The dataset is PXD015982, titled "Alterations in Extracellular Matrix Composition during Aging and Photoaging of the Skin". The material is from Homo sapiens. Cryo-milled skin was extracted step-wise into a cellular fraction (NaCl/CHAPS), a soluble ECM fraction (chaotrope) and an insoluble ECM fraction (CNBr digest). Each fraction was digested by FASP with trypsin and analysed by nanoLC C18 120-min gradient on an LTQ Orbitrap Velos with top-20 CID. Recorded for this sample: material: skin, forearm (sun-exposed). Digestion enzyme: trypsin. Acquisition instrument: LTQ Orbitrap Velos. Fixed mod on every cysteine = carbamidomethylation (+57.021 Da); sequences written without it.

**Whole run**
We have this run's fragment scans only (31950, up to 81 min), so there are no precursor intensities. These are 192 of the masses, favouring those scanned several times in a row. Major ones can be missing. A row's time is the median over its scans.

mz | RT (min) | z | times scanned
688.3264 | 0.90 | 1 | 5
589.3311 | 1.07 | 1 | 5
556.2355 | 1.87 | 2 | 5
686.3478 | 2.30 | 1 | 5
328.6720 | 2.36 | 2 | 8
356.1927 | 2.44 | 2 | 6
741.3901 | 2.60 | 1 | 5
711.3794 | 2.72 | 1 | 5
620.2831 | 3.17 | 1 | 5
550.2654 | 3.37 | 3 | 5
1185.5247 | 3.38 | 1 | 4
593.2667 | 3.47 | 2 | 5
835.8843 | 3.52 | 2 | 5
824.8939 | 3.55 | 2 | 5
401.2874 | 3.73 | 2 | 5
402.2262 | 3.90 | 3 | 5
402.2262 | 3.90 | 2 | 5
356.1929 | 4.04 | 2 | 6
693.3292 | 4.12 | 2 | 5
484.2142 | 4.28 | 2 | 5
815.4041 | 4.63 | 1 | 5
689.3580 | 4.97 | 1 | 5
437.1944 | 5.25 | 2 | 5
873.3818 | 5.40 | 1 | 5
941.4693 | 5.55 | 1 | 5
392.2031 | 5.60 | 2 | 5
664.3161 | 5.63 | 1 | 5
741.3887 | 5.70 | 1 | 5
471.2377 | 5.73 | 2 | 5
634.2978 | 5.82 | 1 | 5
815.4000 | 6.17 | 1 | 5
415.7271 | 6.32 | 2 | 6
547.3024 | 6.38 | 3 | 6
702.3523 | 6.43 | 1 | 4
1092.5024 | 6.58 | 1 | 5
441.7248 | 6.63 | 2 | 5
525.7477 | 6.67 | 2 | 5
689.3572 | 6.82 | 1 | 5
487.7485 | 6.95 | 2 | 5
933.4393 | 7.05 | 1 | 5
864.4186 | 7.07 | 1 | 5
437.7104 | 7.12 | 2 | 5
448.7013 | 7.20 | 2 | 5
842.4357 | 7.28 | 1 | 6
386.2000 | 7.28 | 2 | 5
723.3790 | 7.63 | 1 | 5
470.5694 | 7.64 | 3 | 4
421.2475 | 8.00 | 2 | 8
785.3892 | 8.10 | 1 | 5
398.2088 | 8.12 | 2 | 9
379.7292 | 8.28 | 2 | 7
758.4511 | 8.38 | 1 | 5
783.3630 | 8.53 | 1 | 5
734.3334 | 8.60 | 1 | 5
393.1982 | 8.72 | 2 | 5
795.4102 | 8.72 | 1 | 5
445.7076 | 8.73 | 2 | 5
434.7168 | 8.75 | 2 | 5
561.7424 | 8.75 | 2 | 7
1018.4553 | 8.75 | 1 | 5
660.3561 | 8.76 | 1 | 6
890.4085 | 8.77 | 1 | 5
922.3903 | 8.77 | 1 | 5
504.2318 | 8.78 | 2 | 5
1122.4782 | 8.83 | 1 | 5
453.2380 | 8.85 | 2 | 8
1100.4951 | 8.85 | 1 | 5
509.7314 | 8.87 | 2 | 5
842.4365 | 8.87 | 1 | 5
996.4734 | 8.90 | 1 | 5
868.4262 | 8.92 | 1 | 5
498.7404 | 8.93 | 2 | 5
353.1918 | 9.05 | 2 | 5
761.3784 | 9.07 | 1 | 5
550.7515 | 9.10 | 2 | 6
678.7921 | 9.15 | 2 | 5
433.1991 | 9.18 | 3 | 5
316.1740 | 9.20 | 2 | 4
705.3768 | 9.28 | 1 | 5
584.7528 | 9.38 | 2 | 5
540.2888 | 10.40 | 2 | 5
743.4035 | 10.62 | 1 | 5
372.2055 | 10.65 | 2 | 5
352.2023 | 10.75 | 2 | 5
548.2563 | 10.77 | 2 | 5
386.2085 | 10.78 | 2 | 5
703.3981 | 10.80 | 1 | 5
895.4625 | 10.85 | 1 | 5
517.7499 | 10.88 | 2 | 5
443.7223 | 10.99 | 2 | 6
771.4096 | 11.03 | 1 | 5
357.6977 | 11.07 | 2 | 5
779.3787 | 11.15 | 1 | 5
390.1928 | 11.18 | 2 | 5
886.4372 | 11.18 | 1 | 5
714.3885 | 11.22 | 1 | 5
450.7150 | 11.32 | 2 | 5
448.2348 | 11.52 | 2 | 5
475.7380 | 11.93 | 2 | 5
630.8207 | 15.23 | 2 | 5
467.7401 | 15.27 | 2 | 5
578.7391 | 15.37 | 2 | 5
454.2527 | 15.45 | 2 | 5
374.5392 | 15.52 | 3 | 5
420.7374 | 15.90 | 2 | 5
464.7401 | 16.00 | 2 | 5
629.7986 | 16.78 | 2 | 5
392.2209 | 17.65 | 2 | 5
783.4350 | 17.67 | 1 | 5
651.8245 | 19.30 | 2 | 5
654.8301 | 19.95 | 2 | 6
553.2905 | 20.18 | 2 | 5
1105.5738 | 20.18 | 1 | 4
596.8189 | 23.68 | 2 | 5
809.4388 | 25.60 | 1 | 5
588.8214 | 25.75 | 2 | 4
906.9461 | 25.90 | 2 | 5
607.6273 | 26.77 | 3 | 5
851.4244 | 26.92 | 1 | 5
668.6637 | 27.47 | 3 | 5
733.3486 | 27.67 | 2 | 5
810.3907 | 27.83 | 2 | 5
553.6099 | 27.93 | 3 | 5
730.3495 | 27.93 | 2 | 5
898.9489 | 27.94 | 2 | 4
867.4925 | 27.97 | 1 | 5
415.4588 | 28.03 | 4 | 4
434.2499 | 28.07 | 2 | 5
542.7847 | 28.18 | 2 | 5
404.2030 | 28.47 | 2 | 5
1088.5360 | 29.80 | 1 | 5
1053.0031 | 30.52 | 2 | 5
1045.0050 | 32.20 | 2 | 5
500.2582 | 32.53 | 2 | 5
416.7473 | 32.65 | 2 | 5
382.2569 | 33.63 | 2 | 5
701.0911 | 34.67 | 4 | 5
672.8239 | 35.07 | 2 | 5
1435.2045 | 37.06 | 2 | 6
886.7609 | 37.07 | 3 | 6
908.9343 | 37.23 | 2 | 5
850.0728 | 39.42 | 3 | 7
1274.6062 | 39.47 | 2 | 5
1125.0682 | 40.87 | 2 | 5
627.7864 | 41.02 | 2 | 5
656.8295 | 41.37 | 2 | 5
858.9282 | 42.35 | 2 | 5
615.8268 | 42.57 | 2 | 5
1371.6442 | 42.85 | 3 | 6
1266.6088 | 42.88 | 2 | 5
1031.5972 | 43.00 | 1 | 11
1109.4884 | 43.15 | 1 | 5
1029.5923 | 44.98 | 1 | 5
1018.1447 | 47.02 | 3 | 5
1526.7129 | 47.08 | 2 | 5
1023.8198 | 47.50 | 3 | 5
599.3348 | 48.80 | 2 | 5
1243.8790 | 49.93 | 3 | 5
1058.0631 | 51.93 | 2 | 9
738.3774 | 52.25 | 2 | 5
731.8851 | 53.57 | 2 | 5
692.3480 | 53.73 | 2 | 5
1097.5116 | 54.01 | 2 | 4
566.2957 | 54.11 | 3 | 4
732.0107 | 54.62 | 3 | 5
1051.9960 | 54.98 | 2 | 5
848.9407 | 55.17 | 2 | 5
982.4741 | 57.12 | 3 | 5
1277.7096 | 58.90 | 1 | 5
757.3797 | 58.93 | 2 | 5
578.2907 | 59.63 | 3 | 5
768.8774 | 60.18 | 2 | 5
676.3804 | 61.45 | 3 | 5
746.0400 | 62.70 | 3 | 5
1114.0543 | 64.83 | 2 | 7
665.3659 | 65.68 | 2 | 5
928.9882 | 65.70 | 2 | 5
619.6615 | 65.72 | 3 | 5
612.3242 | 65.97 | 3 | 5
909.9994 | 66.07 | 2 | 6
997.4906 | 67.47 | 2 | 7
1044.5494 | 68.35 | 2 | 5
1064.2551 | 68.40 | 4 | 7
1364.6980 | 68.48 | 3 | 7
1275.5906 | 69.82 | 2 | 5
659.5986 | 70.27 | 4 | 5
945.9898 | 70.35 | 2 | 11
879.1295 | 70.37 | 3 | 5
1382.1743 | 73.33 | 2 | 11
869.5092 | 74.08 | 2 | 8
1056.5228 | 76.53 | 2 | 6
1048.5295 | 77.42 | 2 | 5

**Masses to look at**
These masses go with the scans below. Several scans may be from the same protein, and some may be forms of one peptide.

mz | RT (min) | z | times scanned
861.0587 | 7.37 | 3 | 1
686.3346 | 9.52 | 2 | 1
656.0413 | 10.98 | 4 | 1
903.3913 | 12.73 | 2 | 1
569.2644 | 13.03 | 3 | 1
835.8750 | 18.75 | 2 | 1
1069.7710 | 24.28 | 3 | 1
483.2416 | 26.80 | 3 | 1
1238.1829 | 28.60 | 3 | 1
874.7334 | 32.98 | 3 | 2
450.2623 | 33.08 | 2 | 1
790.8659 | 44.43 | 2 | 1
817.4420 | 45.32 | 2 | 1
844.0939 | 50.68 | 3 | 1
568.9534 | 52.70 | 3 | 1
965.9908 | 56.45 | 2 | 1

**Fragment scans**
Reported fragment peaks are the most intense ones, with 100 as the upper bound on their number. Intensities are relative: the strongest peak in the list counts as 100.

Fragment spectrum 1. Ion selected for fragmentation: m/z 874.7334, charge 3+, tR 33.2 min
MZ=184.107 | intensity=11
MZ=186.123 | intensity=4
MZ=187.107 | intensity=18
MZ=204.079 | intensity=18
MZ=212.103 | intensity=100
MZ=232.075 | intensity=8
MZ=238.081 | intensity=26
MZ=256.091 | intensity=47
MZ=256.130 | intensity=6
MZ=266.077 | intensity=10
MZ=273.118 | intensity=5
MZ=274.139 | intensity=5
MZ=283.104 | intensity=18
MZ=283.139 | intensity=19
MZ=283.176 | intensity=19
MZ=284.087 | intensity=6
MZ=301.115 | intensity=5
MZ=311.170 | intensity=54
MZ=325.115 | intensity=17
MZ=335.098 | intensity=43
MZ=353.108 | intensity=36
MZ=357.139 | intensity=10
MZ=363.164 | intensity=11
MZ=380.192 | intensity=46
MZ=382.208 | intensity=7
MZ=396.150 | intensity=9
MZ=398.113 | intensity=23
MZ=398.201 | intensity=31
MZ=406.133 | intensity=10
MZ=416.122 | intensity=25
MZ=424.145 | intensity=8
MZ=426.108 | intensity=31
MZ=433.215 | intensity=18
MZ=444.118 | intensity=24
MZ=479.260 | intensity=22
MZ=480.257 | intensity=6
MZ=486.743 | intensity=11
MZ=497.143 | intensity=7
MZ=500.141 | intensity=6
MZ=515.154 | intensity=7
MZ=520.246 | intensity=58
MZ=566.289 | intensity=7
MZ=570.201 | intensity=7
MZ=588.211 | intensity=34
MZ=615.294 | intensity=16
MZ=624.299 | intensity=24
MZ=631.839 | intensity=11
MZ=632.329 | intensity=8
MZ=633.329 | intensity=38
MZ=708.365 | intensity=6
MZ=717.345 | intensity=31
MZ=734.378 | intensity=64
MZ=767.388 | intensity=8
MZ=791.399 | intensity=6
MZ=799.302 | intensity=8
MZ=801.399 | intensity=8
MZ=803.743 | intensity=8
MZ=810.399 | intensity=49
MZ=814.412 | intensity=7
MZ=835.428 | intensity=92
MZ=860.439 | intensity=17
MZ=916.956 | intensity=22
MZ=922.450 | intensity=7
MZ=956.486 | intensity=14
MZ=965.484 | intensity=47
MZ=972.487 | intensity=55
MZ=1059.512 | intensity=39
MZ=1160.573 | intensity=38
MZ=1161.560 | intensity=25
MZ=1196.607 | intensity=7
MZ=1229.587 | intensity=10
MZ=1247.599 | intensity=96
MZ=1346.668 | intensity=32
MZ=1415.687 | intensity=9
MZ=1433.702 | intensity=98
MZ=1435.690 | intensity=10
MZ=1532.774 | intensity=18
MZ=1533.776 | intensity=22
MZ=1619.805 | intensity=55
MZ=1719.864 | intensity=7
Marked peaks: -
Peptide: unknown

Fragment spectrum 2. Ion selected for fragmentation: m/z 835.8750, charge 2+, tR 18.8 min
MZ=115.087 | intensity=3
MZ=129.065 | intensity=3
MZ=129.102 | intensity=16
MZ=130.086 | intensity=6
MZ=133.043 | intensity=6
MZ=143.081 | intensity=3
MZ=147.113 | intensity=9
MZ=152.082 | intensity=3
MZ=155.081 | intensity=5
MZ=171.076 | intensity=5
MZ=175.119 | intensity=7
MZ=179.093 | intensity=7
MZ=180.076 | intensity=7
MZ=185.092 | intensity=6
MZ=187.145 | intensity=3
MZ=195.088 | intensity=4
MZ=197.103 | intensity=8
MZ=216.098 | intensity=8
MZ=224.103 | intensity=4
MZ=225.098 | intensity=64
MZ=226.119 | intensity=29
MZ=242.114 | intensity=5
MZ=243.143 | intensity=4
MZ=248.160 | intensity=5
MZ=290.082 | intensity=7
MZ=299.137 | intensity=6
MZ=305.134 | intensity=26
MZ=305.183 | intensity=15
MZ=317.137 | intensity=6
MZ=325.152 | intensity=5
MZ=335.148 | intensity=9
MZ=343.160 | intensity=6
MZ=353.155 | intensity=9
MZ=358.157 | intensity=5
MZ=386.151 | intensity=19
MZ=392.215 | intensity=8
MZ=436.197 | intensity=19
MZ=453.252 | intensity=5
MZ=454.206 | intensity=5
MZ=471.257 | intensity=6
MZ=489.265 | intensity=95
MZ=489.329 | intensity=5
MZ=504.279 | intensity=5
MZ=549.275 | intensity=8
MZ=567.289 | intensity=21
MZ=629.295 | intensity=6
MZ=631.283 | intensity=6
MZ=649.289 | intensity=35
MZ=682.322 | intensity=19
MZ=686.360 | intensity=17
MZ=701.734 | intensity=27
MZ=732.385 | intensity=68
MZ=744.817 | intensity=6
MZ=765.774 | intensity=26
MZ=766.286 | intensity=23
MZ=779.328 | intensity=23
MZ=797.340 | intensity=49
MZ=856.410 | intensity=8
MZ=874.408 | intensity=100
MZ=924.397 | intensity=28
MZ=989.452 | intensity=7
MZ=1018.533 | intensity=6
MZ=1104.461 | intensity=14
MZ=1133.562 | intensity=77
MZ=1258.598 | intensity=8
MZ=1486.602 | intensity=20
Marked peaks: 129.102 y1-H2O, 130.086 y1-NH3, 133.043 immonium C(cam), 147.113 y1, 185.092 PS internal, 197.103 a2, 216.098 SQ internal, 224.103 PSG-H2O internal, 225.098 b2, 226.119 PQ internal, 242.114 PSG internal, 248.160 y2, 305.183 y3, 335.148 b3-H2O, 343.160 PSGT internal, 353.155 b3, 386.151 PQC internal, 392.215 y4, 436.197 b4-H2O, 454.206 b4, 471.257 y5-H2O, 489.265 y5, 549.275 b5-H2O, 567.289 b5, 631.283 y6-H2O, 649.289 y6, 682.322 b6, 779.328 b7-H2O, 797.340 b7, 856.410 y8-H2O, 874.408 y8, 1104.461 y10
Peptide: HSQTIDDPQCPSGTK
Assignment confidence: 99%
From: Collagen alpha-1(IV) chain (COL4A1, P02462)

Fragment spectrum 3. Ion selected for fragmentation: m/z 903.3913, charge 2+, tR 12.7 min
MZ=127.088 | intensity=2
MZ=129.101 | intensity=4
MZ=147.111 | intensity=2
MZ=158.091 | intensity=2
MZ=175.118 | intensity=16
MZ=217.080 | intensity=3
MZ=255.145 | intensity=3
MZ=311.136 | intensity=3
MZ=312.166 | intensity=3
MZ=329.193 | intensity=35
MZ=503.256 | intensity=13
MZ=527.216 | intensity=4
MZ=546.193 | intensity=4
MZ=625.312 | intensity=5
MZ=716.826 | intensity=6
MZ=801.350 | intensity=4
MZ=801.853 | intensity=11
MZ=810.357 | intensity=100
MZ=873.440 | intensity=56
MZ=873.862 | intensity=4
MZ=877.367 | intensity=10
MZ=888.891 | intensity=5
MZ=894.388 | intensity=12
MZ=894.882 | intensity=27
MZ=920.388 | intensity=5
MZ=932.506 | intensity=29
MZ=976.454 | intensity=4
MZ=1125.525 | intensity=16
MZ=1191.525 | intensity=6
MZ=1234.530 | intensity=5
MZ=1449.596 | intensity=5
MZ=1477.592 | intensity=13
Marked peaks: -
Peptide: unassigned

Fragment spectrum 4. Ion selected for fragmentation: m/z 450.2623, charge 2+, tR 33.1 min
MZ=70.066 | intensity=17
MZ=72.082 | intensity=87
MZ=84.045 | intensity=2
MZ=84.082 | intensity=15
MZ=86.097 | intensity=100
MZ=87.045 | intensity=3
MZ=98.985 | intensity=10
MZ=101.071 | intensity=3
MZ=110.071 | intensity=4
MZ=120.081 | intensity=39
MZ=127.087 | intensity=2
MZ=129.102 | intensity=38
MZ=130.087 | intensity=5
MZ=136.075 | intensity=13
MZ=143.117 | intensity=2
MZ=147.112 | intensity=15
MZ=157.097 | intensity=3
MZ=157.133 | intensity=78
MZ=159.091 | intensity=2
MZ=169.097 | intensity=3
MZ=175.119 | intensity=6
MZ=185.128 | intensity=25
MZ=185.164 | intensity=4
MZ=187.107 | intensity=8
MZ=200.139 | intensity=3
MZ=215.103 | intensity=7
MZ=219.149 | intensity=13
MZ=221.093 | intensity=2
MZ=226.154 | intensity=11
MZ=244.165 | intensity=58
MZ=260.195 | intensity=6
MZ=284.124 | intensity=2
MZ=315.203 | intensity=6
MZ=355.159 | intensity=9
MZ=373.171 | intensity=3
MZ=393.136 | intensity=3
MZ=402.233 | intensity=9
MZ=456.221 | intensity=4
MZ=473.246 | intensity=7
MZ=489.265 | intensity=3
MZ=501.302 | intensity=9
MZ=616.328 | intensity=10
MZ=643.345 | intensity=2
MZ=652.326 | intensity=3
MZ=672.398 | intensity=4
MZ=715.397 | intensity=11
Marked peaks: 70.066 immonium P, 72.082 immonium V, 84.082 immonium K-NH3, 86.097 immonium L/I, 129.102 y1-H2O, 130.087 y1-NH3, 147.112 y1, 157.133 a2, 169.097 AP internal, 185.128 b2, 187.107 VS internal, 215.103 VD internal, 226.154 y2-H2O, 244.165 y2, 315.203 y3, 373.171 DVSA internal, 402.233 y4, 501.302 y5, 616.328 y6, 715.397 y7
Peptide: ALVDVSAPK
Assignment confidence: 99%
From: Protein AHNAK2 (AHNAK2, Q8IVF2)

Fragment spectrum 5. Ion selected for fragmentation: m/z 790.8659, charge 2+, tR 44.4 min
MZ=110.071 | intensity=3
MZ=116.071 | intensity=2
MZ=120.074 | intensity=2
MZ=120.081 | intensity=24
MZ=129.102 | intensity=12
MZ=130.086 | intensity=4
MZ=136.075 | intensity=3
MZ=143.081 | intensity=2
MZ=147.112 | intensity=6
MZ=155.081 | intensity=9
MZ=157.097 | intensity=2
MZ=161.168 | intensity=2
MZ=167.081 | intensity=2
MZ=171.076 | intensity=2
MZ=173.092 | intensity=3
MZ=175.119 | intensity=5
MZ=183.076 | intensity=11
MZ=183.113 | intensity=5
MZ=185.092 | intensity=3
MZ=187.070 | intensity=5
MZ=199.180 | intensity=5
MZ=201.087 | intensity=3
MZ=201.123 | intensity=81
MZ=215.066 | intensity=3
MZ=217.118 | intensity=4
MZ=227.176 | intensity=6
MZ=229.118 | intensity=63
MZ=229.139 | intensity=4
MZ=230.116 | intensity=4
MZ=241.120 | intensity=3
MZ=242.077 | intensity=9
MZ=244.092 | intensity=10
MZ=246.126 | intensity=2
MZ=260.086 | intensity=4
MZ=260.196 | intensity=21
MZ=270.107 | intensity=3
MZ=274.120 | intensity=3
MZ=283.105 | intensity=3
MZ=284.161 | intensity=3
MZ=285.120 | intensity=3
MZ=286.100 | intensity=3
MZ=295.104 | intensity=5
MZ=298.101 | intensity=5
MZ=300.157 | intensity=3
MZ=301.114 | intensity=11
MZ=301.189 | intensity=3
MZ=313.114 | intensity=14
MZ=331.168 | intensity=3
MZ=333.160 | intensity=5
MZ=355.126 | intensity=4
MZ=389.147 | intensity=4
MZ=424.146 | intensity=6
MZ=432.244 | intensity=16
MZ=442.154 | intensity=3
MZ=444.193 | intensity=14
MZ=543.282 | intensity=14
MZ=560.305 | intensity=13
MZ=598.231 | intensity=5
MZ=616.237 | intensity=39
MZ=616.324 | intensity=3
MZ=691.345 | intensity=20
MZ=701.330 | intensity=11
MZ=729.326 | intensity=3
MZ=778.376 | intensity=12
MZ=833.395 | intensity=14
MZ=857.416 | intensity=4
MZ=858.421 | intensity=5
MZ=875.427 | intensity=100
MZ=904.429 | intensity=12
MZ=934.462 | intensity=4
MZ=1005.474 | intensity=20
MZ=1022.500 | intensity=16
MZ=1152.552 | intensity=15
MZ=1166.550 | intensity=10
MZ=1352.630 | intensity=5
Marked peaks: 120.081 immonium F, 129.102 y1-H2O, 130.086 y1-NH3, 147.112 y1, 157.097 PS-CO internal, 167.081 PS-H2O internal, 173.092 EA-CO internal, 183.076 EA-H2O internal, 185.092 PS internal, 187.070 AD internal, 201.087 EA internal, 201.123 a2, 229.118 b2, 242.077 DGS-H2O internal, 244.092 ADG internal, 260.086 DGS internal, 260.196 y2, 300.157 b3, 301.114 QGD internal, 432.244 y4, 444.193 PSMQ internal, 543.282 y5-NH3, 560.305 y5, 616.237 PSMQGD internal, 691.345 y6, 778.376 y7, 857.416 y8-H2O, 875.427 y8, 1005.474 y9-NH3, 1022.500 y9, 1166.550 y11, 1352.630 y13
Peptide: VEADGSFPSMQGDLK
Assignment confidence: 99%
From: Protein AHNAK2 (AHNAK2, Q8IVF2)

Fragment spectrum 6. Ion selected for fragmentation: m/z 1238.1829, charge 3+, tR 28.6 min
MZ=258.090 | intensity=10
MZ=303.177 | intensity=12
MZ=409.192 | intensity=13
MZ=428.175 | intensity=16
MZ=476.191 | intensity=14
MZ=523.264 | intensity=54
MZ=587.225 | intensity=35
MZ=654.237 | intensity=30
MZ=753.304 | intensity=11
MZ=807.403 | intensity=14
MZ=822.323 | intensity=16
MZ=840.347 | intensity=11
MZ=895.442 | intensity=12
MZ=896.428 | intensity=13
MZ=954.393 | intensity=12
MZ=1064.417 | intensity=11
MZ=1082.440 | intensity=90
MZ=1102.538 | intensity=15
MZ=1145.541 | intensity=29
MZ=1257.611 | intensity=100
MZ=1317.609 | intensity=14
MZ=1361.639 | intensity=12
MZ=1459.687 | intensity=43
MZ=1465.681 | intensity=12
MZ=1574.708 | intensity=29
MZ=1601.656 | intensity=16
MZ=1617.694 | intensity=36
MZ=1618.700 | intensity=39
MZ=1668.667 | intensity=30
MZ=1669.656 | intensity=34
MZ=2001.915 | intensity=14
Marked peaks: 258.090 PC internal, 303.177 y3, 476.191 b6-H2O, 523.264 y5, 587.225 PSGCGQ internal, 654.237 b7, 753.304 b8, 822.323 b9-H2O, 840.347 b9, 895.442 y8, 954.393 b11, 1064.417 b12-H2O, 1082.440 b12, 1145.541 y10, 1601.656 y30-NH3++, 1617.694 y14, 1618.700 y14 isotope, 1668.667 b18
Peptide: GGQGHGCVSGGQPSGCGQPESNPCSQSYSQR(cit)GYGAR
Assignment confidence: 90%
From: Filaggrin-2 (FLG2, Q5D862)

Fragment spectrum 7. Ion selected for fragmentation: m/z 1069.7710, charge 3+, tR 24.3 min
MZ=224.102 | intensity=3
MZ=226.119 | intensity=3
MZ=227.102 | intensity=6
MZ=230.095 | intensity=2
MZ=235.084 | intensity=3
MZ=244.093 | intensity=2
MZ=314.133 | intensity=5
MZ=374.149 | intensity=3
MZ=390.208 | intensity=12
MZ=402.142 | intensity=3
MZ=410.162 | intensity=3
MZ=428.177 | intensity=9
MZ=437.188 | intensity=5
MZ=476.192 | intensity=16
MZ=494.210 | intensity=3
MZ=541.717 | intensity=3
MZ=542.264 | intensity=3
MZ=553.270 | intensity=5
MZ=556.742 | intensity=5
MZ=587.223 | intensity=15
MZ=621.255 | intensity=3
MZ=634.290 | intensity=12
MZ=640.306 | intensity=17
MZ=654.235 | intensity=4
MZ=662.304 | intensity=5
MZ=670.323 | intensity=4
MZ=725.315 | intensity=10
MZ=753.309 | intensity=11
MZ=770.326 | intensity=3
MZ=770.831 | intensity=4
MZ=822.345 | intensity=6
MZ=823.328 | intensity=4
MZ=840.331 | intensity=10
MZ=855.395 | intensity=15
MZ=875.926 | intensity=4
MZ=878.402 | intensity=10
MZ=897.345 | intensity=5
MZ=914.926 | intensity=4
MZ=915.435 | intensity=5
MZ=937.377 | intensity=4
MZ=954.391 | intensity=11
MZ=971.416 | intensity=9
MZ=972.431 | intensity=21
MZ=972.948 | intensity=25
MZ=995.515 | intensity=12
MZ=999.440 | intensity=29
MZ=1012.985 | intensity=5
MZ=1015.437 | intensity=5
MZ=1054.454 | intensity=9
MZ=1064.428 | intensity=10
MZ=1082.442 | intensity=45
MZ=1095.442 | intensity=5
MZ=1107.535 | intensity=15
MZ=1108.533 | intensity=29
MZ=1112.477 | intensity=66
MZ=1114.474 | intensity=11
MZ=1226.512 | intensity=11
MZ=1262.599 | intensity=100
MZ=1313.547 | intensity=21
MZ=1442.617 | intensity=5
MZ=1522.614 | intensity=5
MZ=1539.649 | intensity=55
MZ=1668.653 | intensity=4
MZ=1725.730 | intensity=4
Against scan 6, the neutral mass is about 505.24 Da lighter. Recurring here: scan 6's b7, b8, b9, b11, b12 and b18. Shifted by that mass: that scan's y8 to 390.208 (y3 here), y10 to 640.306 (y5 here), y14 to 1112.477 (y9 here).
Marked peaks: 226.119 QP internal, 227.102 PE internal, 314.133 PES internal, 390.208 y3, 402.142 PSGC internal, 428.177 PESN internal, 437.188 b5, 476.192 b6-H2O, 494.210 b6, 541.717 b12++, 553.270 y4, 556.742 y9++, 587.223 PSGCGQ internal, 640.306 y5, 654.235 b7, 725.315 a8, 753.309 b8, 770.326 y13++, 770.831 y13++ isotope, 840.331 b9, 855.395 y7, 954.391 b11, 1015.437 y8, 1064.428 b12-H2O, 1082.442 b12, 1095.442 y9-NH3, 1112.477 y9, 1226.512 y10, 1313.547 y11, 1539.649 y13, 1668.653 b18
Peptide: GGQGHGCVSGGQPSGCGQPESNPCSQSYSQR
Assignment confidence: 99%
From: Filaggrin-2 (FLG2, Q5D862)

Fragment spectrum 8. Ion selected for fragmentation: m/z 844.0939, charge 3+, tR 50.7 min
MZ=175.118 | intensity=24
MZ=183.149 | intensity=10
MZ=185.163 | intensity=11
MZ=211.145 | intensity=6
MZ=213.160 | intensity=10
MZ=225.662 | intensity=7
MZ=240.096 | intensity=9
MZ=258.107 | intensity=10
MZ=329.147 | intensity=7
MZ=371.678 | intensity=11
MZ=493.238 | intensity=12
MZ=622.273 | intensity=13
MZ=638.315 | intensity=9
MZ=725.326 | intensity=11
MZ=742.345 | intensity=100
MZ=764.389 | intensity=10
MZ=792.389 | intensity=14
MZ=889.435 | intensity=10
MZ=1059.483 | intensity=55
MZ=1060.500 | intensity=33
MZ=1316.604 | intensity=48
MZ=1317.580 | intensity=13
Marked peaks: 175.118 y1, 183.149 PL-CO internal, 185.163 a2, 211.145 PL internal, 213.160 b2, 240.096 GAE-H2O internal, 258.107 GAE internal, 371.678 y7++, 493.238 P(ox)GPPGA internal, 725.326 y7-NH3, 742.345 y7, 1059.483 y10, 1316.604 y13
Peptide: IVPLP(ox)GPPGAEGLP(ox)GSP(ox)GFP(ox)GPQGDR
Assignment confidence: 15%
Could also be: IVPLPGPP(ox)GAEGLP(ox)GSP(ox)GFP(ox)GPQGDR (confidence 15%); other (confidence 70%)
From: Collagen alpha-1(IV) chain (COL4A1, P02462), if the peptide is right

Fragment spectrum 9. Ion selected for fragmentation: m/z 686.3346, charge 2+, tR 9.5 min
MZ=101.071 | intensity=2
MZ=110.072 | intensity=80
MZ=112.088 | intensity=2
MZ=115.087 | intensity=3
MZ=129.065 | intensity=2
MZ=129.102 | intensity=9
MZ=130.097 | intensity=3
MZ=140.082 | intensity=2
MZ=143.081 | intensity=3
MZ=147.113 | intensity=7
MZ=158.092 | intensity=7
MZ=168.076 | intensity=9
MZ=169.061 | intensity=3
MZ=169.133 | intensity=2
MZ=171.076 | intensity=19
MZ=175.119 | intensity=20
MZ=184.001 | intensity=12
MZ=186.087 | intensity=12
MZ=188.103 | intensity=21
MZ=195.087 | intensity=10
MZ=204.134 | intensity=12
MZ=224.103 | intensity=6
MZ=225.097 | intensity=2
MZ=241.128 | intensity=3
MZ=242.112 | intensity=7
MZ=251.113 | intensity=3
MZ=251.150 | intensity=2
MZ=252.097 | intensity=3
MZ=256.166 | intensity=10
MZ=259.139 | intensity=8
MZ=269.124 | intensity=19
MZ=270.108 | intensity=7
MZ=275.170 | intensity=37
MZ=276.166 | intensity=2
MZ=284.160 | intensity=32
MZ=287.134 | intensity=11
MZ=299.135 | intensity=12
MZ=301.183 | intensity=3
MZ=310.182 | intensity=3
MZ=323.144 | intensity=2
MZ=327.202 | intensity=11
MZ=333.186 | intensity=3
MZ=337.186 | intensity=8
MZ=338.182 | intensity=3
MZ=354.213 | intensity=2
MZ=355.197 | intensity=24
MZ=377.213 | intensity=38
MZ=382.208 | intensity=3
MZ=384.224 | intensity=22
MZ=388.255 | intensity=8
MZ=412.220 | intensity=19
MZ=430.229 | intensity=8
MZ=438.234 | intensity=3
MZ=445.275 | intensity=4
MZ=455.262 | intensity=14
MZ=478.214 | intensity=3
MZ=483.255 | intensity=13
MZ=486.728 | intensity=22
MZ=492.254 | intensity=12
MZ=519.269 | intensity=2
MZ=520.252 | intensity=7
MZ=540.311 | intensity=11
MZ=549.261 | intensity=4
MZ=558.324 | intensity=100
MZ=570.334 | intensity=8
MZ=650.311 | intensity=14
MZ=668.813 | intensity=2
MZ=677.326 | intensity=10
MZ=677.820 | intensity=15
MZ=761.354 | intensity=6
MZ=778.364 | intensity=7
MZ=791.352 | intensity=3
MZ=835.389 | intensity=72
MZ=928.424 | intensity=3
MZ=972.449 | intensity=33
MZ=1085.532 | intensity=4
Marked peaks: 101.071 a1, 110.072 immonium H, 112.088 immonium R-NH3, 158.092 a2, 168.076 b2-H2O, 169.061 b2-NH3, 175.119 y1, 186.087 b2, 195.087 HG internal, 251.150 IH internal, 259.139 a3, 269.124 b3-H2O, 270.108 b3-NH3, 276.166 y2, 287.134 b3, 323.144 HGQ internal, 377.213 y3, 382.208 b4-H2O, 478.214 y9-NH3++, 486.728 y9++, 519.269 b5-H2O, 520.252 b5-NH3, 549.261 y5, 650.311 y6, 677.326 prec-H2O++, 677.820 prec-NH3++, 778.364 y7, 835.389 y8, 972.449 y9, 1085.532 y10
Peptide: QGTIHGQTGDTTR
Assignment confidence: 99%
From: Filaggrin-2 (FLG2, Q5D862)

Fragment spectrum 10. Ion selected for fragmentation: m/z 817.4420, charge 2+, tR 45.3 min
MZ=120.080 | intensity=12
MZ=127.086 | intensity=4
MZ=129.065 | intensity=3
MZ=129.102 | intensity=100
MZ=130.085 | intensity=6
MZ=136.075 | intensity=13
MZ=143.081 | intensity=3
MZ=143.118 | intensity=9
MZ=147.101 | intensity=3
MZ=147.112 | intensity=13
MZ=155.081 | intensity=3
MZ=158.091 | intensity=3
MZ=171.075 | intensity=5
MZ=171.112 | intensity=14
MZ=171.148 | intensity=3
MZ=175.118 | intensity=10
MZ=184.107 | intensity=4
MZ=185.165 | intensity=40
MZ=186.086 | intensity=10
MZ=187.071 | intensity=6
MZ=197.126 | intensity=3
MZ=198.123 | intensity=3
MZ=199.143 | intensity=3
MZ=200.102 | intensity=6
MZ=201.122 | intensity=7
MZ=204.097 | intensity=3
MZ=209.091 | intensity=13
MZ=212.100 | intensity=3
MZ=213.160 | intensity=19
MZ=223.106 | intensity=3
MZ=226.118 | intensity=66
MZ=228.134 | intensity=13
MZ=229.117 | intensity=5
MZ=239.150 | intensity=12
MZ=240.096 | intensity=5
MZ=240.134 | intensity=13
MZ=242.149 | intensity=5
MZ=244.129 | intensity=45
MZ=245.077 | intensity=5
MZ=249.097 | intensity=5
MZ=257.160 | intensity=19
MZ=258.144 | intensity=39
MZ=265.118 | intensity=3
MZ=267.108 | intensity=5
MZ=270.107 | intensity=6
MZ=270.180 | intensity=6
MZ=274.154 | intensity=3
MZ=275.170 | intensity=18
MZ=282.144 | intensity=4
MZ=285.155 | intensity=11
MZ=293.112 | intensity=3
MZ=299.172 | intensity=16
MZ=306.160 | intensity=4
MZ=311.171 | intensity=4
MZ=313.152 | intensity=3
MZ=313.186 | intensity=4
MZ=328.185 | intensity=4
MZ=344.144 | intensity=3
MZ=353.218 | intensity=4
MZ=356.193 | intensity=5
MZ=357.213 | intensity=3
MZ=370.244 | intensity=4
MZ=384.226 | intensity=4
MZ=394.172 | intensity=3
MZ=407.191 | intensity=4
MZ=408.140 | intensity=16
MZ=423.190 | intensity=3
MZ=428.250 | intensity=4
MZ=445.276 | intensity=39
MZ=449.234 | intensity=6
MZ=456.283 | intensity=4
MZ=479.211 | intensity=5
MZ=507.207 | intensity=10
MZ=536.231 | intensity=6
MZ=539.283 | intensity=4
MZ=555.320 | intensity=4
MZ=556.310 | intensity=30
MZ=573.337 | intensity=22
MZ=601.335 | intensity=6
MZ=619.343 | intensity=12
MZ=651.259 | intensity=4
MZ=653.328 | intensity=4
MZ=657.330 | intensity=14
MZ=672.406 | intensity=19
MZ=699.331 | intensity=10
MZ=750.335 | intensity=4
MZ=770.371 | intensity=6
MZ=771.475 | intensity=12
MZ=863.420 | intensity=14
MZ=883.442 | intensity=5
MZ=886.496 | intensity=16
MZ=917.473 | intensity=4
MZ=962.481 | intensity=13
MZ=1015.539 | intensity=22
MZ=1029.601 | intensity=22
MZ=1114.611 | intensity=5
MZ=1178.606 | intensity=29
Marked peaks: 129.102 y1-H2O, 130.085 y1-NH3, 136.075 immonium Y, 147.112 y1, 185.165 a2, 213.160 b2, 257.160 y2-H2O, 258.144 y2-NH3, 275.170 y2, 285.155 VQG internal, 299.172 QGL internal, 328.185 b3, 344.144 EDV internal, 357.213 LDK internal, 370.244 y3-H2O, 384.226 VVQG internal, 407.191 DKY internal, 408.140 YED internal, 428.250 y4-NH3, 445.276 y4, 456.283 b4, 507.207 YEDV internal, 536.231 DKYE internal, 556.310 y5-NH3, 573.337 y5, 601.335 b5-H2O, 619.343 b5, 672.406 y6, 771.475 y7, 863.420 b7, 886.496 y8, 962.481 b8, 1015.539 y9, 1178.606 y10
Peptide: VLDKYEDVVQGLQK
Assignment confidence: 99%
From: Periplakin (PPL, O60437)

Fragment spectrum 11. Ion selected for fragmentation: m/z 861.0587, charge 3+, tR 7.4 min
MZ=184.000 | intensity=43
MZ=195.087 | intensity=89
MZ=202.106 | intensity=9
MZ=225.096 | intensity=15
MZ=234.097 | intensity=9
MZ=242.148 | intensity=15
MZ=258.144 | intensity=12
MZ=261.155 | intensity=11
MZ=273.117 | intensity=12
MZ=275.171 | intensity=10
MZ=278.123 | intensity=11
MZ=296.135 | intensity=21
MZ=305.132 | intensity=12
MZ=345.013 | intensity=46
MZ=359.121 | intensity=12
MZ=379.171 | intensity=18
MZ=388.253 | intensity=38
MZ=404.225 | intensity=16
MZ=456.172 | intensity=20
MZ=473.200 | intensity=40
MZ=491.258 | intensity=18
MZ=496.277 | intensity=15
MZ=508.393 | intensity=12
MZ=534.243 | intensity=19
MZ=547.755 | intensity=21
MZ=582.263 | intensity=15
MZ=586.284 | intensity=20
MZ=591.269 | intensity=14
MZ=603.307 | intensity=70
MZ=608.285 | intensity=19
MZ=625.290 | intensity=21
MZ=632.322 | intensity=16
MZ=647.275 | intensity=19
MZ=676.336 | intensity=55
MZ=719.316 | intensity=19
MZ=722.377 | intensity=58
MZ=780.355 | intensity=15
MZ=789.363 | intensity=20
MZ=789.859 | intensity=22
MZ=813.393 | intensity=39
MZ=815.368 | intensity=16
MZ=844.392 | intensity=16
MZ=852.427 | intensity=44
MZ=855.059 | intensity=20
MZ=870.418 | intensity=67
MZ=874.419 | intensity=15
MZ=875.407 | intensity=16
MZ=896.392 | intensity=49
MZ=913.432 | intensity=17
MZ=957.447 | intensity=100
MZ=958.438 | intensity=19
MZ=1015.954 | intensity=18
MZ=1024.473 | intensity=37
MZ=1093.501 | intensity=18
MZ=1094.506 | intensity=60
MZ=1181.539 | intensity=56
Marked peaks: 195.087 b2, 225.096 HS internal, 242.148 QI internal, 273.117 GQS internal, 278.123 b3-H2O, 296.135 b3, 379.171 b4-H2O, 404.225 y3, 491.258 y4, 534.243 b5, 547.755 y10++, 582.263 y11-H2O++, 591.269 b6, 676.336 y6, 719.316 b7, 780.355 y15-H2O++, 789.363 y15++, 789.859 y15++ isotope, 813.393 y7, 815.368 b8-NH3, 855.059 prec-H2O+++, 870.418 y8, 957.447 y9, 1015.954 y20-NH3++, 1024.473 y20++, 1094.506 y10, 1181.539 y11
Peptide: HGTTHGQIGDTTGHSHSGHGQSTQR
Assignment confidence: 99%
From: Filaggrin-2 (FLG2, Q5D862)

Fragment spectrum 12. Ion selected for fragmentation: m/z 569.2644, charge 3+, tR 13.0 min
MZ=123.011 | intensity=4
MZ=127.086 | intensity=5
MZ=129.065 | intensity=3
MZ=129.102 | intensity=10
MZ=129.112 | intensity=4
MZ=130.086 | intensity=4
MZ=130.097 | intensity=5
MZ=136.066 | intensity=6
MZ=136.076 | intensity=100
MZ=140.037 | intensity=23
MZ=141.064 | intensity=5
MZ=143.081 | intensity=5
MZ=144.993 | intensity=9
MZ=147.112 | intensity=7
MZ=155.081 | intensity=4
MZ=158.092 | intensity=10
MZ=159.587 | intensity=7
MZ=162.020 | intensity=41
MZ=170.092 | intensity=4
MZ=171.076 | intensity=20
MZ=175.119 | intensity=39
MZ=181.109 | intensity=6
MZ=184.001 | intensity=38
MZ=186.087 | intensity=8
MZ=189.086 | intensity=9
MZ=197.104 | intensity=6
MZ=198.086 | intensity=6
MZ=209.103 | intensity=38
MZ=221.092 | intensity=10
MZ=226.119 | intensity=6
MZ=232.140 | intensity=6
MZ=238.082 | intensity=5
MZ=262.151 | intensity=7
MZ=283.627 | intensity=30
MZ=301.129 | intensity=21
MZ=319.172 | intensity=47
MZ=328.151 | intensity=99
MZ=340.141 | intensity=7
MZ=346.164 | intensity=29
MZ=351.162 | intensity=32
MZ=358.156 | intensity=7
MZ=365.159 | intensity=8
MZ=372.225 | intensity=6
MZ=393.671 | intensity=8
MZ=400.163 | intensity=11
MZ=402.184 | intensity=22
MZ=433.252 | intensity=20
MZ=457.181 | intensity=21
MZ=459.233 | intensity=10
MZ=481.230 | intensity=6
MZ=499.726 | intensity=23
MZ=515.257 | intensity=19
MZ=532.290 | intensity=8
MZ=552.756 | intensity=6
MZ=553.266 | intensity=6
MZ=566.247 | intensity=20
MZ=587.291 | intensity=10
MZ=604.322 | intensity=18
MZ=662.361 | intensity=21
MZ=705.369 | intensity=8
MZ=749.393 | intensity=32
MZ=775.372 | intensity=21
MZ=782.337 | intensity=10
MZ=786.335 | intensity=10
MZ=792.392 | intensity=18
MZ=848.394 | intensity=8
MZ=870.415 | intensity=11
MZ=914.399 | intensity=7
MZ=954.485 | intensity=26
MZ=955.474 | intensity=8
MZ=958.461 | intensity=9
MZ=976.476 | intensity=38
Marked peaks: 129.112 immonium R, 136.076 immonium Y, 158.092 y1-NH3, 171.076 ST-H2O internal, 175.119 y1, 181.109 a2, 186.087 GQ internal, 189.086 ST internal, 209.103 b2, 221.092 YG internal, 262.151 y2, 283.627 b5++, 301.129 HY internal, 319.172 y3, 328.151 b3-H2O, 346.164 b3, 365.159 b6++, 393.671 b7++, 459.233 y4-NH3, 566.247 b5, 587.291 y5-NH3, 604.322 y5, 705.369 y6, 775.372 y7-NH3, 786.335 b7, 792.392 y7, 914.399 b8
Peptide: HAHYGYGQSTQR(cit)GSR
Assignment confidence: 98%
From: Filaggrin-2 (FLG2, Q5D862)

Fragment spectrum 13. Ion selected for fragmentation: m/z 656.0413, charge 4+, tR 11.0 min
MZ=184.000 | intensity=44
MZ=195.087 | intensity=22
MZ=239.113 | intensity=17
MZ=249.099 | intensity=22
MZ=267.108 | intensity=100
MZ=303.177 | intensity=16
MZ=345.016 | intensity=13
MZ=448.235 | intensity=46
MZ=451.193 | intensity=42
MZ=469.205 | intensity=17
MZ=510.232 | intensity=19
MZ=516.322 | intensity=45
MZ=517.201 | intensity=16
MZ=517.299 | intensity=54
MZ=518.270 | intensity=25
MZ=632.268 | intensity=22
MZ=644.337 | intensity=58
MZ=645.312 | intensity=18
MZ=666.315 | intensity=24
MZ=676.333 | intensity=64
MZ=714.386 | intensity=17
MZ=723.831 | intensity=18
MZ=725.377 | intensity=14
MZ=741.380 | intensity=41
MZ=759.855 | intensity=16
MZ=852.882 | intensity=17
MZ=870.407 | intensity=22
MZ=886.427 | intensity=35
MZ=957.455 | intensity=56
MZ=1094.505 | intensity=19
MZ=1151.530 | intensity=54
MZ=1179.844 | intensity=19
Marked peaks: 195.087 GH internal, 239.113 a2, 249.099 b2-H2O, 267.108 b2, 303.177 y2, 451.193 b4-H2O, 469.205 b4, 632.268 b5, 676.333 y6, 723.831 y14++, 870.407 y8, 957.455 y9, 1094.505 y10, 1151.530 y11
Peptide: HETTYGQTGEATGHGHSGHGQSTQR
Assignment confidence: 90%
From: Filaggrin-2 (FLG2, Q5D862)

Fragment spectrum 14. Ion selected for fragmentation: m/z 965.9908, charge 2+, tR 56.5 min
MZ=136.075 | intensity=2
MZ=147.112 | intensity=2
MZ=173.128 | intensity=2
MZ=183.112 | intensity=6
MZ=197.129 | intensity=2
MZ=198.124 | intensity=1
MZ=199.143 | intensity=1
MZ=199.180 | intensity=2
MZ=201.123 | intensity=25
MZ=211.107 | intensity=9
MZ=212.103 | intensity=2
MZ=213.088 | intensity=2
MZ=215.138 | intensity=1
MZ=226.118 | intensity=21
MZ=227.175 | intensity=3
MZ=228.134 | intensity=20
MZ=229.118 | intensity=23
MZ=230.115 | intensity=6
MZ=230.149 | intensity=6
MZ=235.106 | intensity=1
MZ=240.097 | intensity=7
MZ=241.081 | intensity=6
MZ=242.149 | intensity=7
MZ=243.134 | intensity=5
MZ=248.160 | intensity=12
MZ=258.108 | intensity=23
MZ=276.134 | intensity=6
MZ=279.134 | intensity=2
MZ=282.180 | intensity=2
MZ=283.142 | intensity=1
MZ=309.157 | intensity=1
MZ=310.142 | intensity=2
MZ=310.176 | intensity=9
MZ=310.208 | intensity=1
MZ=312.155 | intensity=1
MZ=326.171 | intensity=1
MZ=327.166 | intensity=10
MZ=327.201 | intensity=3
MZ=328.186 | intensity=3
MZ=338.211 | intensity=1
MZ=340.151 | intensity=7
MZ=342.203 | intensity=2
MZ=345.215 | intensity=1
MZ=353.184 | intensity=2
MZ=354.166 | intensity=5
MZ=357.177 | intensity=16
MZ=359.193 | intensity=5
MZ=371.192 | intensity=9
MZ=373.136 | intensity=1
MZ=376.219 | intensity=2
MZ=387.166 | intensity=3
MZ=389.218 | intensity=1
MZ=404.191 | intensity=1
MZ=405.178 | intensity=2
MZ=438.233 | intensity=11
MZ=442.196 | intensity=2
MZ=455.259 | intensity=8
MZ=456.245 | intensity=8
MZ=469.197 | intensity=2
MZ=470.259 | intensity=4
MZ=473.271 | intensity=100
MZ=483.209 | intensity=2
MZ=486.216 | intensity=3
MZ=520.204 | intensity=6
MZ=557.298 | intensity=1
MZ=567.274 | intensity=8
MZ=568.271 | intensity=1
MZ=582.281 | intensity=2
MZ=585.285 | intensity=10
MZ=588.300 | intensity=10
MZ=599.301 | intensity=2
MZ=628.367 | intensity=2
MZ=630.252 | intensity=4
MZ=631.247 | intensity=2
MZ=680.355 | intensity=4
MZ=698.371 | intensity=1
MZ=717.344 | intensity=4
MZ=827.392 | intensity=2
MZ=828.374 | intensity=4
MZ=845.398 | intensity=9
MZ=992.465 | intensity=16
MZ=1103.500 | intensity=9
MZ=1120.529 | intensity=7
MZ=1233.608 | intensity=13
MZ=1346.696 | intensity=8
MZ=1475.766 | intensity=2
Marked peaks: 147.112 y1, 198.124 PQ-CO internal, 199.143 VV internal, 199.180 IL-CO internal, 201.123 a2, 211.107 b2-H2O, 212.103 QT-H2O internal, 213.088 DP internal, 215.138 EI-CO internal, 226.118 PQ internal, 227.175 IL internal, 228.134 VQ internal, 229.118 b2, 230.115 QT internal, 230.149 y2-H2O, 240.097 QE-H2O internal, 242.149 LQ internal, 243.134 EI internal, 248.160 y2, 258.108 QE internal, 276.134 QF internal, 309.157 PQT-H2O internal, 310.176 b3-H2O, 327.166 PQT internal, 327.201 VVQ internal, 328.186 b3, 353.184 QEI-H2O internal, 357.177 VQE internal, 359.193 y3-NH3, 371.192 QEI internal, 373.136 QED internal, 376.219 y3, 387.166 FQE-H2O internal, 389.218 LQF internal, 404.191 QFQ internal, 405.178 FQE internal, 438.233 b4-H2O, 442.196 DPQT internal, 455.259 y4-H2O, 456.245 b4, 470.259 VQEI internal, 473.271 y4, 520.204 FQED internal, 567.274 b5-H2O, 585.285 b5, 588.300 y5, 680.355 b6-H2O, 698.371 b6, 717.344 y6, 827.392 y7-H2O, 828.374 y7-NH3, 845.398 y7, 992.465 y8, 1103.500 y9-NH3, 1120.529 y9, 1233.608 y10, 1346.696 y11
Peptide: EVVQEILQFQEDPQTK
Assignment confidence: 99%
From: Periplakin (PPL, O60437)

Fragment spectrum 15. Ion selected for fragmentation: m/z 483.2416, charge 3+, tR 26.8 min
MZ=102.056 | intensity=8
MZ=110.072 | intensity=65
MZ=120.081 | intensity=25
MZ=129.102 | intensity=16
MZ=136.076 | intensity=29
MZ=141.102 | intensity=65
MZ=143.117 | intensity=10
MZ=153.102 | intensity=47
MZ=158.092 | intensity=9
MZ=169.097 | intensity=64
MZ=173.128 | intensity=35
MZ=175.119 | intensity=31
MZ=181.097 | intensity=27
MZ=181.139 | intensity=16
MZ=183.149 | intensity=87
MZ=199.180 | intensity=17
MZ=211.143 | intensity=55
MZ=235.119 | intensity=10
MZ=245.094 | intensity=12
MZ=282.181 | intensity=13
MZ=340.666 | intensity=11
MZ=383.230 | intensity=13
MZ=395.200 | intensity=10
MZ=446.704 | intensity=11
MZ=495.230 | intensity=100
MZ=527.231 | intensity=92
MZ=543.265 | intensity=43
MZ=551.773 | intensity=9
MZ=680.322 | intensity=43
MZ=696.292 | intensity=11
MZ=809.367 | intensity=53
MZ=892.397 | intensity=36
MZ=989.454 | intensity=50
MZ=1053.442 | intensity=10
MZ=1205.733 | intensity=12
Marked peaks: 102.056 immonium E, 110.072 immonium H, 141.102 a2, 169.097 b2, 181.139 y1, 183.149 PL-CO internal, 211.143 PL internal, 245.094 PM(ox) internal, 282.181 b3, 340.666 y5++, 383.230 y3, 495.230 y8-CH4SO++, 527.231 y8++, 543.265 y4, 680.322 y5, 809.367 y6, 892.397 y7-CH4SO, 989.454 y8-CH4SO
Peptide: APLIPM(ox)EHCTTR(+6)
Assignment confidence: 65%
Could also be: APLIP(ox)MEHCTTR(+6) (confidence 35%)
From: SPARC (SPARC, P09486)

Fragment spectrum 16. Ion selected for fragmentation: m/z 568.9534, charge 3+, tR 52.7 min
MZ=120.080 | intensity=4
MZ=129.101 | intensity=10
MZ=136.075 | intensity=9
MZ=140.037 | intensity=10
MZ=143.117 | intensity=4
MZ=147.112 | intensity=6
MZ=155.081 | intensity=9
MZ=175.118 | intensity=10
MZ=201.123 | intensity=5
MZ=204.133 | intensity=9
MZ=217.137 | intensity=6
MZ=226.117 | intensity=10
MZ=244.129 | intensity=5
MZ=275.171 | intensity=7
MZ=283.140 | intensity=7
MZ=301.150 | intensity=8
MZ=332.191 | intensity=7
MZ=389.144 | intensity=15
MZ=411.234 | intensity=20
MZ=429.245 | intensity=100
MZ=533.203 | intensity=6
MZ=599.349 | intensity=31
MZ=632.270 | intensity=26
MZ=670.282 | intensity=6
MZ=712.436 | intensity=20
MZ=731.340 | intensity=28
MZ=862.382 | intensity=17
Marked peaks: 129.101 y1-H2O, 147.112 y1, 155.081 PG internal, 204.133 y2, 226.117 b2-H2O, 244.129 b2, 275.171 y3, 283.140 PGAG internal, 332.191 y4, 429.245 y5, 533.203 b4, 599.349 y7, 632.270 b5, 712.436 y8, 731.340 b6, 862.382 b7
Peptide: KDCEVVMMIGLPGAGK
Assignment confidence: 99%
From: Heterogeneous nuclear ribonucleoprotein U (HNRNPU, Q00839)

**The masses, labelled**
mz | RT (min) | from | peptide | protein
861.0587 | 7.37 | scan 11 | HGTTHGQIGDTTGHSHSGHGQSTQR | FLG2
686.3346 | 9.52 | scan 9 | QGTIHGQTGDTTR | FLG2
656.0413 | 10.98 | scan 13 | HETTYGQTGEATGHGHSGHGQSTQR | FLG2
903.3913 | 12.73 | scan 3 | not assigned | -
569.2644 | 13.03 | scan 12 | HAHYGYGQSTQR(cit)GSR | FLG2
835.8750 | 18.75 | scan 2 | HSQTIDDPQCPSGTK | COL4A1
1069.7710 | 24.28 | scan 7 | GGQGHGCVSGGQPSGCGQPESNPCSQSYSQR | FLG2
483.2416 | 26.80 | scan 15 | APLIPM(ox)EHCTTR(+6) (site uncertain) | SPARC
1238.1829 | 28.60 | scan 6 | GGQGHGCVSGGQPSGCGQPESNPCSQSYSQR(cit)GYGAR | FLG2
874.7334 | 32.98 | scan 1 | not assigned | -
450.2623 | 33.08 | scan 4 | ALVDVSAPK | AHNAK2
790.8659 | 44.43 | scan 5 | VEADGSFPSMQGDLK | AHNAK2
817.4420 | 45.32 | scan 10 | VLDKYEDVVQGLQK | PPL
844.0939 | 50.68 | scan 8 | IVPLP(ox)GPPGAEGLP(ox)GSP(ox)GFP(ox)GPQGDR (only a guess) | COL4A1, if the peptide is right
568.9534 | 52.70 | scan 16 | KDCEVVMMIGLPGAGK | HNRNPU
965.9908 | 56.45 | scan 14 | EVVQEILQFQEDPQTK | PPL

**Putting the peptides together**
- Scans 4 and 5: 2 peptides of Protein AHNAK2 (AHNAK2, Q8IVF2). These scans cover residues 1019-1027 and 2843-2857 of its 5795 residues.
- Scans 6, 7, 9, 11, 12 and 13: 6 peptides of Filaggrin-2 (FLG2, Q5D862). These scans cover residues 323-358, 1388-1412, 1617-1641, 2144-2156 and 2232-2246 of its 2391 residues.
- Scans 10 and 14: 2 peptides of Periplakin (PPL, O60437). These scans cover residues 370-383 and 1290-1305 of its 1756 residues.